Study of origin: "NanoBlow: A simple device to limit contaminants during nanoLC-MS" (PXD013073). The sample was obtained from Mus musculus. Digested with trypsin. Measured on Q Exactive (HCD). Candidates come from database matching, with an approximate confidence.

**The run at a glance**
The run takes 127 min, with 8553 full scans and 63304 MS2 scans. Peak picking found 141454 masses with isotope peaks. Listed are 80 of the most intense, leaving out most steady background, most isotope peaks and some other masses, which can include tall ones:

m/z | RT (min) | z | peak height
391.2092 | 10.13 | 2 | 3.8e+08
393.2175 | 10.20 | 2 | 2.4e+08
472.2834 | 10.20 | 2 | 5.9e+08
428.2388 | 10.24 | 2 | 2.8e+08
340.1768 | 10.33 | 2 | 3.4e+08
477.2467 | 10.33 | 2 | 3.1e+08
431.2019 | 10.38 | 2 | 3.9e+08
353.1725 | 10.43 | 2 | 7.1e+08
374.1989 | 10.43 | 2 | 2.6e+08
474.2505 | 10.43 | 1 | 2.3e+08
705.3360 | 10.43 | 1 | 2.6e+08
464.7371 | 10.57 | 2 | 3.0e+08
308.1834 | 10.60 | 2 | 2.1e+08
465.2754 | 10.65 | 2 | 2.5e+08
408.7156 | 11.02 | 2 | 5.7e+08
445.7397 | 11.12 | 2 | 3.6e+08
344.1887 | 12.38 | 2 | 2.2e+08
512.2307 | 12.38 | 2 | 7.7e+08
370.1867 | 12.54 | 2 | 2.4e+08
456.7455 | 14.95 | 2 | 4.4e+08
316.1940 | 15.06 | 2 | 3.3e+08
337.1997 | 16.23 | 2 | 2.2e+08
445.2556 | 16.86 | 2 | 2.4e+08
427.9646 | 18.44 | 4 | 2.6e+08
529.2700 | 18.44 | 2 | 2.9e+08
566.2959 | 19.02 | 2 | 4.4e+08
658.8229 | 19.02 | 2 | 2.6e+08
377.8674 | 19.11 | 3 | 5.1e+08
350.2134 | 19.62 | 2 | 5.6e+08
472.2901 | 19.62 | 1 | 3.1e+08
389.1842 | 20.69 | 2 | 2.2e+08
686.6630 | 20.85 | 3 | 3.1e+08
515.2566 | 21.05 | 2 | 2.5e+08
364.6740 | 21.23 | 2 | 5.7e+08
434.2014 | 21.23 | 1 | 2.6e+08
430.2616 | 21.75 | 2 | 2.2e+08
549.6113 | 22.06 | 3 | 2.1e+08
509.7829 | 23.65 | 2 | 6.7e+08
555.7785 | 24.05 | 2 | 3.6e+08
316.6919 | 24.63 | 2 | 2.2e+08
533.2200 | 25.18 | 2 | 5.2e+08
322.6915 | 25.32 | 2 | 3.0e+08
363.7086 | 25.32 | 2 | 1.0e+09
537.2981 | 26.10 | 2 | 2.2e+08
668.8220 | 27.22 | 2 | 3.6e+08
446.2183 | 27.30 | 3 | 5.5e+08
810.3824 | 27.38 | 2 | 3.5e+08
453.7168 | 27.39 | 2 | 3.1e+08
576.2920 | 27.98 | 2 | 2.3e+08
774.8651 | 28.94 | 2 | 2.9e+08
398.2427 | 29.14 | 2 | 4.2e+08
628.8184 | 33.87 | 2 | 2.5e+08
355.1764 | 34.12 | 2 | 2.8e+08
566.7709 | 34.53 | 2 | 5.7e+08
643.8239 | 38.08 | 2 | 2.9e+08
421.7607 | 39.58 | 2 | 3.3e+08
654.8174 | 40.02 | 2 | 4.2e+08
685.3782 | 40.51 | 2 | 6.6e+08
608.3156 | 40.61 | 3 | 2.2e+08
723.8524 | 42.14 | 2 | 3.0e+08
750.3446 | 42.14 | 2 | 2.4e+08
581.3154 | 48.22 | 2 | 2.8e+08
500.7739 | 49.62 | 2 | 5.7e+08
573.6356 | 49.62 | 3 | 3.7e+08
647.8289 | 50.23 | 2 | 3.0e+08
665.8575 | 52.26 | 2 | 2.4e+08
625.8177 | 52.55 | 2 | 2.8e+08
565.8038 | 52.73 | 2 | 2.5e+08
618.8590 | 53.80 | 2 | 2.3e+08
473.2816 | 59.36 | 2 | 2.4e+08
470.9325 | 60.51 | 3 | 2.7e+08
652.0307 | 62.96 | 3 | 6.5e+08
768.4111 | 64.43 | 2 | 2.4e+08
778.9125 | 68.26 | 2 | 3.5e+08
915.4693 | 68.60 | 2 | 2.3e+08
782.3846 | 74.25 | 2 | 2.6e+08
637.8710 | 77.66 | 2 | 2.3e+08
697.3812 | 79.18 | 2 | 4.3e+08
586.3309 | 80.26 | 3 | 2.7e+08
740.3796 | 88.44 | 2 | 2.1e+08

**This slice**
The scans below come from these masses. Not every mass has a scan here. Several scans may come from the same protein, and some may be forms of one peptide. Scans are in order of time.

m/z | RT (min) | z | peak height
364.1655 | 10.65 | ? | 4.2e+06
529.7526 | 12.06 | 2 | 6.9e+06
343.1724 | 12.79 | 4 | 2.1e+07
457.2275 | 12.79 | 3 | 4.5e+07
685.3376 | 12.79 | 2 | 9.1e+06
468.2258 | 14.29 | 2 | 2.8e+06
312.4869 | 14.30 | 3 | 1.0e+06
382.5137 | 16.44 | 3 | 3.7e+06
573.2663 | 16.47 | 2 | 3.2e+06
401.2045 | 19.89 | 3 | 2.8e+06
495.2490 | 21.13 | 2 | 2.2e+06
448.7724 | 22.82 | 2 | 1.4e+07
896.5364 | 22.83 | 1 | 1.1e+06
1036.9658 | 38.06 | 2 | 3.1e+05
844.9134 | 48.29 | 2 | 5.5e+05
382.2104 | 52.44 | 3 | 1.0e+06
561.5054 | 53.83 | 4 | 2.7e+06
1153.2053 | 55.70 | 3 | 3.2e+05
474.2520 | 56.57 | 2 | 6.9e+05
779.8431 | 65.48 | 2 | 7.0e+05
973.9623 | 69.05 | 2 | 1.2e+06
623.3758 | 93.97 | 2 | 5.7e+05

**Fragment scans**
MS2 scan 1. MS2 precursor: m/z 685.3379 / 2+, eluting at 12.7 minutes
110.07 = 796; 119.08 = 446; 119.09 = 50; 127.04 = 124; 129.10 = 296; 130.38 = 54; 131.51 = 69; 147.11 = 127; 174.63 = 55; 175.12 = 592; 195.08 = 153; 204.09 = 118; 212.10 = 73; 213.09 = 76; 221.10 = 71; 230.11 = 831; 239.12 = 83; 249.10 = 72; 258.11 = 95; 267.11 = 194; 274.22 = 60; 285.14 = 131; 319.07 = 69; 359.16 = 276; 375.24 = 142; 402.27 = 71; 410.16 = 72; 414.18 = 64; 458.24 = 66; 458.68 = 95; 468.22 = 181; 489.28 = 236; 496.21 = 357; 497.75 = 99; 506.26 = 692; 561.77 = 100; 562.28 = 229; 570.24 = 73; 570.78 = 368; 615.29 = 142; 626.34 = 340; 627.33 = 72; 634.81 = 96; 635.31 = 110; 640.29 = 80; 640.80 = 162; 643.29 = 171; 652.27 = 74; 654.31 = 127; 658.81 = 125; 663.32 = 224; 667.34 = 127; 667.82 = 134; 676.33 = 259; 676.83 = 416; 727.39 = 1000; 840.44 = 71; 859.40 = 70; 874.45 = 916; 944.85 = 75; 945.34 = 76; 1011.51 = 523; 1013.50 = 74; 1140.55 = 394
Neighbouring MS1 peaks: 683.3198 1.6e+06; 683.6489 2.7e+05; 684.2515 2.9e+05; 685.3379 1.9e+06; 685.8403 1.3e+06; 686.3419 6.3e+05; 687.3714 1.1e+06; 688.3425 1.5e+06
Plausible peptides:
1. TQEHFTHNTVR | confident, 99%
From: Protein phosphatase 3 catalytic subunit alpha (Ppp3ca, P63328)
Ion assignments:
175.12	y1
375.24	y3
489.28	y4
626.34	y5
727.39	y6
874.45	y7
1011.51	y8
506.26	y8++
1140.55	y9
570.78	y9++
634.81	y10++
230.11	b2
359.16	b3
496.21	b4
643.29	b5
497.75	y8-NH3++
561.77	y9-H2O++
562.28	y9-NH3++
212.10	b2-H2O
213.09	b2-NH3
468.22	a4
615.29	a5
676.33	precursor-H2O++
676.83	precursor-NH3++
221.10	internal TH-H2O
239.12	internal TH
249.10	internal EH-H2O
258.11	internal QE
267.11	internal EH
285.14	internal HF
414.18	internal EHF
110.07	imm. H
635.31	y10++ iso1

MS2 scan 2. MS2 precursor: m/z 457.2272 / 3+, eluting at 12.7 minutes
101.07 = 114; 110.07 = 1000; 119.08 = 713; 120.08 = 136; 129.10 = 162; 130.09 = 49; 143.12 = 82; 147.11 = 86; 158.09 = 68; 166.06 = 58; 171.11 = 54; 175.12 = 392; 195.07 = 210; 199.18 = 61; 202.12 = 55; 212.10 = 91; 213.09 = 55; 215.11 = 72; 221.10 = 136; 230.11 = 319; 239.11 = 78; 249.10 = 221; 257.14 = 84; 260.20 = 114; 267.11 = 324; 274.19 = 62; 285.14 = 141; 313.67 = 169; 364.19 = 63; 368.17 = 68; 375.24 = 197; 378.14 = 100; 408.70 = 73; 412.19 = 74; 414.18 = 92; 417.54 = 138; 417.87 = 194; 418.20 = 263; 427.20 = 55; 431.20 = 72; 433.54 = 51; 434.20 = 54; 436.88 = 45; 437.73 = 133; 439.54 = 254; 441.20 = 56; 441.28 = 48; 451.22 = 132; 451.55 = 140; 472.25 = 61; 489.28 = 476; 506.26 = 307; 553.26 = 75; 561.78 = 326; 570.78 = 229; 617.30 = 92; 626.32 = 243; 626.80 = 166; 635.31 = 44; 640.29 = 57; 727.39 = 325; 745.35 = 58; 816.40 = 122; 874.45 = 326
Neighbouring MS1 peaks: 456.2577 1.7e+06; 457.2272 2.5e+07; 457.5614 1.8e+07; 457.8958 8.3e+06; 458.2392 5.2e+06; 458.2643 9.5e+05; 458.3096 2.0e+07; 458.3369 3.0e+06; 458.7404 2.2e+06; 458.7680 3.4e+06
Same neutral mass as scan 1, at another charge and at about the same time. The peaks in common include that scan's b2, y1, y3, y4, y6, y7, y8++ and y9++.
Plausible peptides:
1. TQEHFTHNTVR | confident, 99%
From: Protein phosphatase 3 catalytic subunit alpha (Ppp3ca, P63328)
Ion assignments:
175.12	y1
274.19	y2
375.24	y3
489.28	y4
313.67	y5++
727.39	y6
874.45	y7
437.73	y7++
506.26	y8++
570.78	y9++
230.11	b2
441.20	b7++
158.09	y1-NH3
472.25	y4-NH3
561.78	y9-H2O++
212.10	b2-H2O
213.09	b2-NH3
202.12	a2
451.22	precursor-H2O+++
451.55	precursor-NH3+++
221.10	internal TH-H2O
239.11	internal TH
249.10	internal EH-H2O
257.14	internal HF-CO
267.11	internal EH
285.14	internal HF
414.18	internal EHF
101.07	imm. Q
110.07	imm. H
120.08	imm. F

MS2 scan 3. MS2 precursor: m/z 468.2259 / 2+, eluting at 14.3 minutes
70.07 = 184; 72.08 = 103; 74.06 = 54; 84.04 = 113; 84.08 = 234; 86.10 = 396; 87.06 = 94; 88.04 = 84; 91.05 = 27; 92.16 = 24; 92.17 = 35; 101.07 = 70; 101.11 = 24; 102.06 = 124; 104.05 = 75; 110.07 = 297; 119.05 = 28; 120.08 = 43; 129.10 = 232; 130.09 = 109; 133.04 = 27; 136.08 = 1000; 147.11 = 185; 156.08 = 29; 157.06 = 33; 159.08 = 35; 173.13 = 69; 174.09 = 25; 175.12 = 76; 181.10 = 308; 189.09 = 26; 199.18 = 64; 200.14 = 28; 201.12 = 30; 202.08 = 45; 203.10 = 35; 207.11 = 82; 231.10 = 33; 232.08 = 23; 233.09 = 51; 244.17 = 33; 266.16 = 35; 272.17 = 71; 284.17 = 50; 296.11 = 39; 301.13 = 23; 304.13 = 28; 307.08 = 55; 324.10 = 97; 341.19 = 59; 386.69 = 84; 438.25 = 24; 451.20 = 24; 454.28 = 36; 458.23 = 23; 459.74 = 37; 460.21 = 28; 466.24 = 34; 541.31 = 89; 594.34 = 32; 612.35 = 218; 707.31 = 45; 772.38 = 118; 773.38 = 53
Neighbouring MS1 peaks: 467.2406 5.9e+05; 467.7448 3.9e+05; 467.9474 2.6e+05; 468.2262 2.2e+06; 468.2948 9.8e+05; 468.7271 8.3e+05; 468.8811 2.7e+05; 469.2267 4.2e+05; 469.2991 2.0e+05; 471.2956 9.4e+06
Plausible peptides:
1. YC(cam)ASLGHK | confident, 99%
From: Histone-lysine N-methyltransferase SETD7 (Setd7, Q8VHL1)
Ion assignments:
147.11	y1
284.17	y2
341.19	y3
454.28	y4
541.31	y5
612.35	y6
772.38	y7
386.69	y7++
324.10	b2
129.10	y1-H2O
130.09	y1-NH3
266.16	y2-H2O
594.34	y6-H2O
296.11	a2
159.08	internal AS
173.13	internal SL-CO
201.12	internal SL
232.08	internal C(cam)A
84.08	imm. K-NH3
86.10	imm. L/I
101.11	imm. K
110.07	imm. H
133.04	imm. C(cam)
136.08	imm. Y

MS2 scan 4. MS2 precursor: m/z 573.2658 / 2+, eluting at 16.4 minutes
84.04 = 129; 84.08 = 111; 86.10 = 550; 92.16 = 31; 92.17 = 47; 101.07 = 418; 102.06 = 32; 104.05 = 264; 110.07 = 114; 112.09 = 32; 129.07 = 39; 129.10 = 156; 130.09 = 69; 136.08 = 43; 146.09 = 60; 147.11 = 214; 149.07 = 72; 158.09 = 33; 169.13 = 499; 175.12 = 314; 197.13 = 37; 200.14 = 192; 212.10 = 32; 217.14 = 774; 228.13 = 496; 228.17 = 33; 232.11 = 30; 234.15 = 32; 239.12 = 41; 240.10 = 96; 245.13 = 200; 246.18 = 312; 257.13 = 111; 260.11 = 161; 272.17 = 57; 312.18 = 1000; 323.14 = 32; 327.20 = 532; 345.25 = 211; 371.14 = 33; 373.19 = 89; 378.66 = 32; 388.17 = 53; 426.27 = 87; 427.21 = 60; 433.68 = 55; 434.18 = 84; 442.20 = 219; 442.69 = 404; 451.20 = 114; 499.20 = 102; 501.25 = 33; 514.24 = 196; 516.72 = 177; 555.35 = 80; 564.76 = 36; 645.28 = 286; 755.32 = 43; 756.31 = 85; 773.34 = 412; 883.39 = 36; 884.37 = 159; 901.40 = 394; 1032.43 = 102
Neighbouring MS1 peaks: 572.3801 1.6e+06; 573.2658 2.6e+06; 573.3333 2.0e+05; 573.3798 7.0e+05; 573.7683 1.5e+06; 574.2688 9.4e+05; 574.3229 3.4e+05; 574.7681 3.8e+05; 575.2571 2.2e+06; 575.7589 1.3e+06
Plausible peptides:
1. IMQQMSDHR | confident, 99%
From: N(G),N(G)-dimethylarginine dimethylaminohydrolase 1 (Ddah1, Q9CWS0)
Ion assignments:
175.12	y1
312.18	y2
427.21	y3
514.24	y4
645.28	y5
323.14	y5++
773.34	y6
901.40	y7
451.20	y7++
1032.43	y8
516.72	y8++
245.13	b2
373.19	b3
501.25	b4
158.09	y1-NH3
755.32	y6-H2O
756.31	y6-NH3
883.39	y7-H2O
884.37	y7-NH3
442.20	y7-H2O++
442.69	y7-NH3++
217.14	a2
232.11	internal MQ-CO
257.13	internal QQ
260.11	internal MQ
388.17	internal MQQ
84.04	imm. Q-NH3
86.10	imm. L/I
101.07	imm. Q
104.05	imm. M
110.07	imm. H
112.09	imm. R-NH3

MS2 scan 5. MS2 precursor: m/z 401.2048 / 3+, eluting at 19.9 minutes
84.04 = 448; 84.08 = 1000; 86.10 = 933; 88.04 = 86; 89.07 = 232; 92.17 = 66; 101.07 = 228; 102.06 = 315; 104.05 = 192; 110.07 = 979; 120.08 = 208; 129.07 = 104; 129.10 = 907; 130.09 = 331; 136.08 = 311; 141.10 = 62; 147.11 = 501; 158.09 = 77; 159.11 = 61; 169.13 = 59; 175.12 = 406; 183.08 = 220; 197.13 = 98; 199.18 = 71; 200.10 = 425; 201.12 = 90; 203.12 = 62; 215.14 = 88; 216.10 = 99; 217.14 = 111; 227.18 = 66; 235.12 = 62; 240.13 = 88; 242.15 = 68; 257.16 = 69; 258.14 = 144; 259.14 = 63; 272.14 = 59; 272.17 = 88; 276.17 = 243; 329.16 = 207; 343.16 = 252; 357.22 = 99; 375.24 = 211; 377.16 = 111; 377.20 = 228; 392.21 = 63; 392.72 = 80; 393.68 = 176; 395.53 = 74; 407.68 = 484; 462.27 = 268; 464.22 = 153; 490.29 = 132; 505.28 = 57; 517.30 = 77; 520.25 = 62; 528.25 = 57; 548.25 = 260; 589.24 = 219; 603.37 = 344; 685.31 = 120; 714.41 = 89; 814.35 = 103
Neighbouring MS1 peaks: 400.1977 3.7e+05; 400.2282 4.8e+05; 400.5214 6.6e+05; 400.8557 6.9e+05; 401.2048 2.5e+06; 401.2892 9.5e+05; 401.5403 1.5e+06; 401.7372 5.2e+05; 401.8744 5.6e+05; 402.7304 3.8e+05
Plausible peptides:
1. DRFEHELQK | confident, 99%
From: Microtubule cross-linking factor 3 (Mtcl3, Q6NZL0)
Ion assignments:
147.11	y1
517.30	y4
272.14	b2
548.25	b4
685.31	b5
343.16	b5++
814.35	b6
407.68	b6++
464.22	b7++
528.25	b8++
129.10	y1-H2O
130.09	y1-NH3
257.16	y2-H2O
258.14	y2-NH3
88.04	a1
520.25	a4
395.53	precursor-NH3+++
84.04	imm. E-H2O
84.08	imm. K-NH3
86.10	imm. L/I
101.07	imm. Q
102.06	imm. E
110.07	imm. H
120.08	imm. F

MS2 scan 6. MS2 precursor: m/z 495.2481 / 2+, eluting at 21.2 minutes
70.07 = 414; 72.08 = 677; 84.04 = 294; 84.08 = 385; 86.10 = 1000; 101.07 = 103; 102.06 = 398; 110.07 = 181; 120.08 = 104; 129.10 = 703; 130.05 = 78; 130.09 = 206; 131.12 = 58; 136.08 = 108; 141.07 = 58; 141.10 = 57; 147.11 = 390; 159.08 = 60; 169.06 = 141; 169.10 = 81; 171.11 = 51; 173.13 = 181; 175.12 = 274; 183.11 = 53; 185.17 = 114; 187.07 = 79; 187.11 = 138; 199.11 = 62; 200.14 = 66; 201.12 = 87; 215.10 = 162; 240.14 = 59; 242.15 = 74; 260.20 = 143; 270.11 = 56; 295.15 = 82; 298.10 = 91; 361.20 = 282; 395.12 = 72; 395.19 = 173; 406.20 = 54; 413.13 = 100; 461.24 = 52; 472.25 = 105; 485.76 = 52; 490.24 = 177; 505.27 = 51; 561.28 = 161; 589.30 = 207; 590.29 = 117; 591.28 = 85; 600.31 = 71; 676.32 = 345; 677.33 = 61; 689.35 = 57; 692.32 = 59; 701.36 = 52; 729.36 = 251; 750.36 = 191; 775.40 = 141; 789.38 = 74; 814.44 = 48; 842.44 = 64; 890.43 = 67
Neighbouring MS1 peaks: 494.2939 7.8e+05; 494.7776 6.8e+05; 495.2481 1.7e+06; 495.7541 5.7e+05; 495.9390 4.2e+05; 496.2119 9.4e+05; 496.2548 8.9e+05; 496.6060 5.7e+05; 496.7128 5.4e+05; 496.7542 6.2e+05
Plausible peptides:
1. ELASAEQNK | leaning, 80%
From: DNA repair protein RAD50 (Rad50, P70388), if the peptide is right
Ion assignments:
147.11	y1
589.30	y5
295.15	y5++
129.10	y1-H2O
130.09	y1-NH3
842.44	y8-H2O
102.06	a1
84.04	imm. E-H2O
84.08	imm. K-NH3
86.10	imm. L/I
101.07	imm. Q

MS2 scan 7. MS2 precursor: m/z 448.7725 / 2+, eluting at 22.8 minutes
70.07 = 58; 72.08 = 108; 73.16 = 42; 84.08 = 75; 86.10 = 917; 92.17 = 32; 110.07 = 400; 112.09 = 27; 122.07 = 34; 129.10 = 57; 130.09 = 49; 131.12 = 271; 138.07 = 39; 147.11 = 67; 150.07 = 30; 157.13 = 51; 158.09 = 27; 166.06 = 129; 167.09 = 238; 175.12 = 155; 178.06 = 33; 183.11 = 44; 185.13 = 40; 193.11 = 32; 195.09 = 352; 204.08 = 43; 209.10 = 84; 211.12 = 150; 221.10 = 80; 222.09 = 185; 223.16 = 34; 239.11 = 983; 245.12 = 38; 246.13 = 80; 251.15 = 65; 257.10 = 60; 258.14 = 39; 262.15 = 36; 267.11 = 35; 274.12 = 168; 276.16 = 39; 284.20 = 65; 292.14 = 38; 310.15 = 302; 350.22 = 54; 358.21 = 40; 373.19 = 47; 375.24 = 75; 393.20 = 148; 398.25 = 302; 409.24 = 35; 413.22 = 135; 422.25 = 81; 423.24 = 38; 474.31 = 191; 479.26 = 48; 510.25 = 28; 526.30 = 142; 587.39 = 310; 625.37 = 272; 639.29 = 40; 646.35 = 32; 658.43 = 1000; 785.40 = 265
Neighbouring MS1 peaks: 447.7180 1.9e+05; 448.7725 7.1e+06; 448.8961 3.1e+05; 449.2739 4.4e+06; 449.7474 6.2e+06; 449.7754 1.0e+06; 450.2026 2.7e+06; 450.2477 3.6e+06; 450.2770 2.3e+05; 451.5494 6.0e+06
Plausible peptides:
1. THAIVISR | confident, 99%
From: Secernin-1 (Scrn1, Q9CZC8)
Ion assignments:
175.12	y1
262.15	y2
375.24	y3
474.31	y4
587.39	y5
658.43	y6
398.25	y7++
239.11	b2
310.15	b3
423.24	b4
158.09	y1-NH3
245.12	y2-NH3
358.21	y3-NH3
221.10	b2-H2O
292.14	b3-H2O
211.12	a2
157.13	internal AI-CO
185.13	internal AI
209.10	internal HA
284.20	internal AIV
72.08	imm. V
86.10	imm. L/I
110.07	imm. H
112.09	imm. R-NH3

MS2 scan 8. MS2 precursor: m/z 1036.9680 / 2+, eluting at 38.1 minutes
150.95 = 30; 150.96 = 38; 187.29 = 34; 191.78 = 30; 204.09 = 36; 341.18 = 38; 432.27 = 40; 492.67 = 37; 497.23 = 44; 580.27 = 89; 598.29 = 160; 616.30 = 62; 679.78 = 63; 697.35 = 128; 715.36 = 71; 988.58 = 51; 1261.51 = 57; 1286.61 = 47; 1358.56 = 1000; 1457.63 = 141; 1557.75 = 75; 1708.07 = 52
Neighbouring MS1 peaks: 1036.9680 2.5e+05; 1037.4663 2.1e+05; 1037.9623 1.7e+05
Plausible peptides:
1. AADGTTVVPPEEEEEEEGGK | tentative, 60%
From: FERM, ARHGEF and pleckstrin domain-containing protein 1 (Farp1, F8VPU2), if the peptide is right
Ion assignments:
1261.51	y11
1358.56	y12
679.78	y12++
1457.63	y13
616.30	b7
715.36	b8
598.29	b7-H2O
697.35	b8-H2O

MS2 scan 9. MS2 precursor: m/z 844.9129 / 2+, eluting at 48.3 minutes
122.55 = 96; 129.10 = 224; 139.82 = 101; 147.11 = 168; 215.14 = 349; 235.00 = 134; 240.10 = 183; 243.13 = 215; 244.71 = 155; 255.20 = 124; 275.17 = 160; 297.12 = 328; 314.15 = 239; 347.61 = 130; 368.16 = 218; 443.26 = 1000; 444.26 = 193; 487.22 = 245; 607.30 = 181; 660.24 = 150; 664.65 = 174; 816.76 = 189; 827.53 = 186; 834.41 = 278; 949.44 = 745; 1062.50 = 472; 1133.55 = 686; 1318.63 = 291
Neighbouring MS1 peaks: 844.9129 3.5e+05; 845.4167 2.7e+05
Plausible peptides:
1. LEQGQAIDDLM(diox)PAQK | fairly confident, 85%
From: Creatine kinase B-type (Ckb, Q04447)
Ion assignments:
147.11	y1
275.17	y2
443.26	y4
834.41	y7
949.44	y8
1062.50	y9
1133.55	y10
1318.63	y12
243.13	b2
129.10	y1-H2O
215.14	a2
314.15	internal QGQ

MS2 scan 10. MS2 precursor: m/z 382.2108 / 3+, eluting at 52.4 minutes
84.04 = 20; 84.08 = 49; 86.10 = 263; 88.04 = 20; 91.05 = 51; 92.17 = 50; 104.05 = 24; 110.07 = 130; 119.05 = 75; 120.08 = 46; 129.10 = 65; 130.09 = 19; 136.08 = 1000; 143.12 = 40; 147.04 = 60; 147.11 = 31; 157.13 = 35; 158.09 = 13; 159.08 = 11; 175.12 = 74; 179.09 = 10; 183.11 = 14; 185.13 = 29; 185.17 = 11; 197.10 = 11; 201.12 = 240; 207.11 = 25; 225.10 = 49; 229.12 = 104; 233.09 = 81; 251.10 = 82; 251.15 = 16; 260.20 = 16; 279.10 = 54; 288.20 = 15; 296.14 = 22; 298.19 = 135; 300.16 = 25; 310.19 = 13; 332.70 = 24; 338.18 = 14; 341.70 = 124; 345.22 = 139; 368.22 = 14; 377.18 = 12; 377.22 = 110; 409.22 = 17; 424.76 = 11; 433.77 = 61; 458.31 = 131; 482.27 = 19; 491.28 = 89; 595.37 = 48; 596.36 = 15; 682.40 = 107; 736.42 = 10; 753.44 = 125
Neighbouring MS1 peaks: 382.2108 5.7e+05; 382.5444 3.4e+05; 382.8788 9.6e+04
Plausible peptides:
1. YDLASHLGIR | confident, 99%
From: Microtubule cross-linking factor 3 (Mtcl3, Q6NZL0)
Ion assignments:
175.12	y1
288.20	y2
345.22	y3
458.31	y4
595.37	y5
298.19	y5++
682.40	y6
341.70	y6++
753.44	y7
377.22	y7++
433.77	y8++
491.28	y9++
279.10	b2
158.09	y1-NH3
332.70	y6-H2O++
368.22	y7-H2O++
424.76	y8-H2O++
482.27	y9-H2O++
251.10	a2
157.13	internal LA-CO
159.08	internal AS
185.13	internal LA
197.10	internal SH-CO
201.12	internal DL-CO
225.10	internal SH
229.12	internal DL
251.15	internal HL
296.14	internal ASH
300.16	internal DLA
338.18	internal SHL
409.22	internal LASH
86.10	imm. L/I
88.04	imm. D
110.07	imm. H
136.08	imm. Y

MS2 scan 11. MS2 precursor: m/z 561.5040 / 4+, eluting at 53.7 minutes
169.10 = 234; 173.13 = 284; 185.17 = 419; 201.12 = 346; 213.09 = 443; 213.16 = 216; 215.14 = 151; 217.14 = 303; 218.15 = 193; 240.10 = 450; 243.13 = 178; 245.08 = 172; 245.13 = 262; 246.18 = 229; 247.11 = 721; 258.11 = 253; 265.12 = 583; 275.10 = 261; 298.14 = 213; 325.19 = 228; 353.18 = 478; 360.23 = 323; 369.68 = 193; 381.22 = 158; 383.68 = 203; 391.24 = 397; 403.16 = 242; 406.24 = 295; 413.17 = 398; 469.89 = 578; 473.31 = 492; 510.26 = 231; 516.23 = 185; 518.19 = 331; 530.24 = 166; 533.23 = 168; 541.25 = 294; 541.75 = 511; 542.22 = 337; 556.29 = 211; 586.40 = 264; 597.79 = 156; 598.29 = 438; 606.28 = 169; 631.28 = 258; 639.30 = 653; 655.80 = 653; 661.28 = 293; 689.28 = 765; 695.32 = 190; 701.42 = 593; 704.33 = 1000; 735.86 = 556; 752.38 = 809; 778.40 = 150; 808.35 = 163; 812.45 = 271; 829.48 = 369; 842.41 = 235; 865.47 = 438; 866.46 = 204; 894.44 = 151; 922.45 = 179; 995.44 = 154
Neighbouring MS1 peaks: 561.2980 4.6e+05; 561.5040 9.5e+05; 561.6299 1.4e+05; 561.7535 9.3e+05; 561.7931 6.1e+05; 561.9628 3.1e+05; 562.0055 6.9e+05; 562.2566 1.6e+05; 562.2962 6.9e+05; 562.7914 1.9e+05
Plausible peptides:
1. FPAEDEFPDLSSHNNH(cam)MAK | doubtful, 20%
2. FPAEDEFPDLSSH(cam)NNHMAK | doubtful, 20%
From: Creatine kinase B-type (Ckb, Q04447), if the peptide is right
Ion assignments (first sequence):
218.15	y2
995.44	y8
541.75	y9++
598.29	y10++
655.80	y11++
704.33	y12++
469.89	y12+++
245.13	b2
689.28	b6
201.12	y2-NH3
533.23	y9-NH3++
695.32	y12-H2O++
542.22	b5-H2O
217.14	a2
661.28	a6
298.14	internal PAE
413.17	internal PAED

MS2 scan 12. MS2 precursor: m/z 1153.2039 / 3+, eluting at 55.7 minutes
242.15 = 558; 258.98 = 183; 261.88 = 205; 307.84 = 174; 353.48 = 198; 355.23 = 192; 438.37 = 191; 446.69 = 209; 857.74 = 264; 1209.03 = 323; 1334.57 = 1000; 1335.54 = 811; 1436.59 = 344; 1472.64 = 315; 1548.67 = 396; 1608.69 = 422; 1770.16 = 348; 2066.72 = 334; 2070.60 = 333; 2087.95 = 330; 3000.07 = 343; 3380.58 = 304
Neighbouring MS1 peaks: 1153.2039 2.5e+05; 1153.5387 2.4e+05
Plausible peptides:
1. LQLGTSQEGQGQTGSHGELLTPTAGGPAAGC(cam)C(cam)C(cam)R picked at isotope +1 | tentative, 60%
From: Calcium/calmodulin-dependent protein kinase type 1 (Camk1, Q91YS8), if the peptide is right
Ion assignments:
1334.57	y13
1548.67	y15
1472.64	y29++
242.15	b2
355.23	b3

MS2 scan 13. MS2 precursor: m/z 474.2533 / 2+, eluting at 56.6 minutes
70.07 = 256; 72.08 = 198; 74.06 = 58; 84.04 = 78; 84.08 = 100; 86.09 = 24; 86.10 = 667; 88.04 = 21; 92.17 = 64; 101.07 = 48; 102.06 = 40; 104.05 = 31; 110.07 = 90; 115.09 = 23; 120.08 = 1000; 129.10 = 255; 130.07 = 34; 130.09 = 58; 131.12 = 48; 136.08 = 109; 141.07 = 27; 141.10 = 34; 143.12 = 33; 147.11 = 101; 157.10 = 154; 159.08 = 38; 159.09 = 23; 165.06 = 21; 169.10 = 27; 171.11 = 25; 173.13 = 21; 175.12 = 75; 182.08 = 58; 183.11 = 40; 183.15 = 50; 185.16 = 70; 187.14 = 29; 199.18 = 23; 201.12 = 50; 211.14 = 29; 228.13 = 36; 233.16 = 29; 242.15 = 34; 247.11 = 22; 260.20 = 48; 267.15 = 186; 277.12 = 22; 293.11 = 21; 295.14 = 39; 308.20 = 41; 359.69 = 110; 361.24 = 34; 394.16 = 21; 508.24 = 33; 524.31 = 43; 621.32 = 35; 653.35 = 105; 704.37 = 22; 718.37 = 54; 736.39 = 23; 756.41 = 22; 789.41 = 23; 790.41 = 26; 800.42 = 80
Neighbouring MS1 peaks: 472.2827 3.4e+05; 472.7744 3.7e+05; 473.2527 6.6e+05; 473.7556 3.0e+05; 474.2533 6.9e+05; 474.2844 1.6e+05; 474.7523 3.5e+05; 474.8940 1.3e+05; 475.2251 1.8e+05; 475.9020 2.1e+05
Plausible peptides:
1. FFEYTLK | confident, 99%
From: Sodium/hydrogen exchanger 7 (Slc9a7, Q8BLV3)
Ion assignments:
147.11	y1
260.20	y2
361.24	y3
524.31	y4
653.35	y5
800.42	y6
295.14	b2
129.10	y1-H2O
130.09	y1-NH3
267.15	a2
277.12	internal FE
293.11	internal EY
394.16	internal EYT
74.06	imm. T
84.04	imm. E-H2O
84.08	imm. K-NH3
86.10	imm. L/I
102.06	imm. E
120.08	imm. F
136.08	imm. Y

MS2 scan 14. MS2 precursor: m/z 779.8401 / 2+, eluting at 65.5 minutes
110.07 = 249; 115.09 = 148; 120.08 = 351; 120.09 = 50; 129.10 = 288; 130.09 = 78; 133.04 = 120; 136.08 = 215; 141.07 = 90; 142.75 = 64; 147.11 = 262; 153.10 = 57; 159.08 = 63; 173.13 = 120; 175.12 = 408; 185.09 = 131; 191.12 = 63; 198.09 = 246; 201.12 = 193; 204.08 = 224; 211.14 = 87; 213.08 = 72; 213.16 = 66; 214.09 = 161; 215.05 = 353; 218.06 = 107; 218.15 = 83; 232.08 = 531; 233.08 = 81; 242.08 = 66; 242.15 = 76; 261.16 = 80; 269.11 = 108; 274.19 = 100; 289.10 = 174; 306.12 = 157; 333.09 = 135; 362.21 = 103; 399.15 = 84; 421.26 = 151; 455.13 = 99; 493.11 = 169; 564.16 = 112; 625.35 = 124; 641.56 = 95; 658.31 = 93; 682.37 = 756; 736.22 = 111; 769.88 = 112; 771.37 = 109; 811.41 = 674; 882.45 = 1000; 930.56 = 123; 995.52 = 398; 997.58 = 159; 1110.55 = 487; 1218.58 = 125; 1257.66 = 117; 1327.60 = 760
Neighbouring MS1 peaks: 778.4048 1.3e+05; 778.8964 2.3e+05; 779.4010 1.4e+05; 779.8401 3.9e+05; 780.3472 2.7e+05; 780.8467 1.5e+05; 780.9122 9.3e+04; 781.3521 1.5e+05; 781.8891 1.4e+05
Plausible peptides:
1. AC(cam)GC(cam)DLAEGGFFVR | confident, 99%
From: Actin-binding LIM protein 2 (Ablim2, Q8BL65)
Ion assignments:
175.12	y1
274.19	y2
421.26	y3
625.35	y5
682.37	y6
811.41	y7
882.45	y8
995.52	y9
1110.55	y10
1327.60	y12
232.08	b2
289.10	b3
564.16	b5
204.08	a2
218.06	internal C(cam)G
333.09	internal GC(cam)D
493.11	internal C(cam)GC(cam)D
120.08	imm. F
133.04	imm. C(cam)

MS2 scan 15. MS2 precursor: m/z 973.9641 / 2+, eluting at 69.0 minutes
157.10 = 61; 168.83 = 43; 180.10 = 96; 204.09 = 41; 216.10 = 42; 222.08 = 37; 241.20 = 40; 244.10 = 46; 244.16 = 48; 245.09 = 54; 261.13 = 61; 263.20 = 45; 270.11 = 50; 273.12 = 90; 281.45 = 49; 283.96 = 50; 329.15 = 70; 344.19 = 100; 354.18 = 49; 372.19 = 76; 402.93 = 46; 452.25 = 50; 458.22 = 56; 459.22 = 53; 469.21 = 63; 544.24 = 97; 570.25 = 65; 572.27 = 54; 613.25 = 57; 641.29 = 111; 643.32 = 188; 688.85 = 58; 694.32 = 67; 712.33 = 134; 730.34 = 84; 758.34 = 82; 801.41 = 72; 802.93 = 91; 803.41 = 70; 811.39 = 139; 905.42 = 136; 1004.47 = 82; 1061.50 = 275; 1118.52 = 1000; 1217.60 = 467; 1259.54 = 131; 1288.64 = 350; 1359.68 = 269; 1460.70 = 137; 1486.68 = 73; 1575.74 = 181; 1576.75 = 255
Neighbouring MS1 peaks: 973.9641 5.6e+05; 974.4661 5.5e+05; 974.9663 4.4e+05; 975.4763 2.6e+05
Plausible peptides:
1. GTGGVDTAAVGGVFDVSNAD(-h2o)R | leaning, 70%
2. GTGGVDTAAVGGVFDVS(-h2o)NADR | doubtful, 20%
From: Creatine kinase B-type (Ckb, Q04447)
Ion assignments (first sequence):
544.24	y5
643.32	y6
758.34	y7
905.42	y8
1004.47	y9
1061.50	y10
1118.52	y11
1217.60	y12
1288.64	y13
1359.68	y14
1460.70	y15
1575.74	y16
216.10	b3
273.12	b4
372.19	b5
730.34	b9
354.18	b5-H2O
469.21	b6-H2O
570.25	b7-H2O
641.29	b8-H2O
712.33	b9-H2O
811.39	b10-H2O
344.19	a5
157.10	internal GV
329.15	internal GGVD
1576.75	y16 iso1

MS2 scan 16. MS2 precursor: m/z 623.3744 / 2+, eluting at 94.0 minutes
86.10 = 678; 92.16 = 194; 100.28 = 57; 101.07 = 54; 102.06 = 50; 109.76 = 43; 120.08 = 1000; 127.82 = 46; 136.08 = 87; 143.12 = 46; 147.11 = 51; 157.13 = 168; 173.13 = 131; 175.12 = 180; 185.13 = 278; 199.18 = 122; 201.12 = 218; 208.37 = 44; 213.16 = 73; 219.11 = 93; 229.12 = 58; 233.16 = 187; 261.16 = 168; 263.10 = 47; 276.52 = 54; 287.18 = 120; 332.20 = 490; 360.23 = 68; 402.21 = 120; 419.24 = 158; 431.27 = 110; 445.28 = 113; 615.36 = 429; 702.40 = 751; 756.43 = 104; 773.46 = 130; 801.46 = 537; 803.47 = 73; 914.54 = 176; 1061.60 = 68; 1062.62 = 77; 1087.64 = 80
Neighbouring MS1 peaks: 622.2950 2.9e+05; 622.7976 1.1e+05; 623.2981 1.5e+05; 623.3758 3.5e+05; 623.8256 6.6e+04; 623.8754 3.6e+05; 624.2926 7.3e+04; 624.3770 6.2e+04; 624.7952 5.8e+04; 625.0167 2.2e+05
Plausible peptides:
1. LAFLVSPVPFR | confident, 99%
From: Sorbin and SH3 domain-containing protein 2 (Sorbs2, Q3UTJ2)
Ion assignments:
175.12	y1
419.24	y3
615.36	y5
702.40	y6
801.46	y7
914.54	y8
185.13	b2
332.20	b3
445.28	b4
402.21	y3-NH3
157.13	a2
213.16	internal LV
219.11	internal AF
233.16	internal FL-CO
261.16	internal FL
360.23	internal FLV
431.27	internal AFLV
86.10	imm. L/I
120.08	imm. F

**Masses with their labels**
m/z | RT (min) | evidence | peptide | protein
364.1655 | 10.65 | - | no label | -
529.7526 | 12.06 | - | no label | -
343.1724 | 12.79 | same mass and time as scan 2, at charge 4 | TQEHFTHNTVR | Ppp3ca
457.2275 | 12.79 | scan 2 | TQEHFTHNTVR | Ppp3ca
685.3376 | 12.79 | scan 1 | TQEHFTHNTVR | Ppp3ca
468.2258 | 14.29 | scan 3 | YC(cam)ASLGHK | Setd7
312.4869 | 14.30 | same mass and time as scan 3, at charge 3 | YC(cam)ASLGHK | Setd7
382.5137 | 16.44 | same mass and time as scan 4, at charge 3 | IMQQMSDHR | Ddah1
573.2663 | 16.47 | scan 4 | IMQQMSDHR | Ddah1
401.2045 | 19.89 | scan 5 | DRFEHELQK | Mtcl3
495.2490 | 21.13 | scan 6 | ELASAEQNK (uncertain) | Rad50, if the peptide is right
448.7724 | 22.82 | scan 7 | THAIVISR | Scrn1
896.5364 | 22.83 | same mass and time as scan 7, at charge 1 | THAIVISR | Scrn1
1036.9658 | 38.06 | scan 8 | AADGTTVVPPEEEEEEEGGK (uncertain) | Farp1, if the peptide is right
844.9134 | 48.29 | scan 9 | LEQGQAIDDLM(diox)PAQK | Ckb
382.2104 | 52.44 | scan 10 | YDLASHLGIR | Mtcl3
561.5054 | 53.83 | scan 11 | FPAEDEFPDLSSHNNH(cam)MAK (only a guess) | Ckb, if the peptide is right
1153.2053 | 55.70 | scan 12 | LQLGTSQEGQGQTGSHGELLTPTAGGPAAGC(cam)C(cam)C(cam)R picked at isotope +1 (uncertain) | Camk1, if the peptide is right
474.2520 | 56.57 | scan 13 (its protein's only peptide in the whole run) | FFEYTLK | Slc9a7 (rests on one peptide)
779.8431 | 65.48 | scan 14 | AC(cam)GC(cam)DLAEGGFFVR | Ablim2
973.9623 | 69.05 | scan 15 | GTGGVDTAAVGGVFDVSNAD(-h2o)R (site uncertain) | Ckb
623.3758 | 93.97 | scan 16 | LAFLVSPVPFR | Sorbs2

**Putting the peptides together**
- Scans 5 and 10: 2 peptides of Microtubule cross-linking factor 3 (Mtcl3, Q6NZL0). These scans cover residues 549-557 and 734-743 of its 945 residues.
- Scans 9 and 15: 2 peptides of Creatine kinase B-type (Ckb, Q04447). These scans cover residues 321-341 and 367-381 of its 381 residues. Scan 11 may belong here too.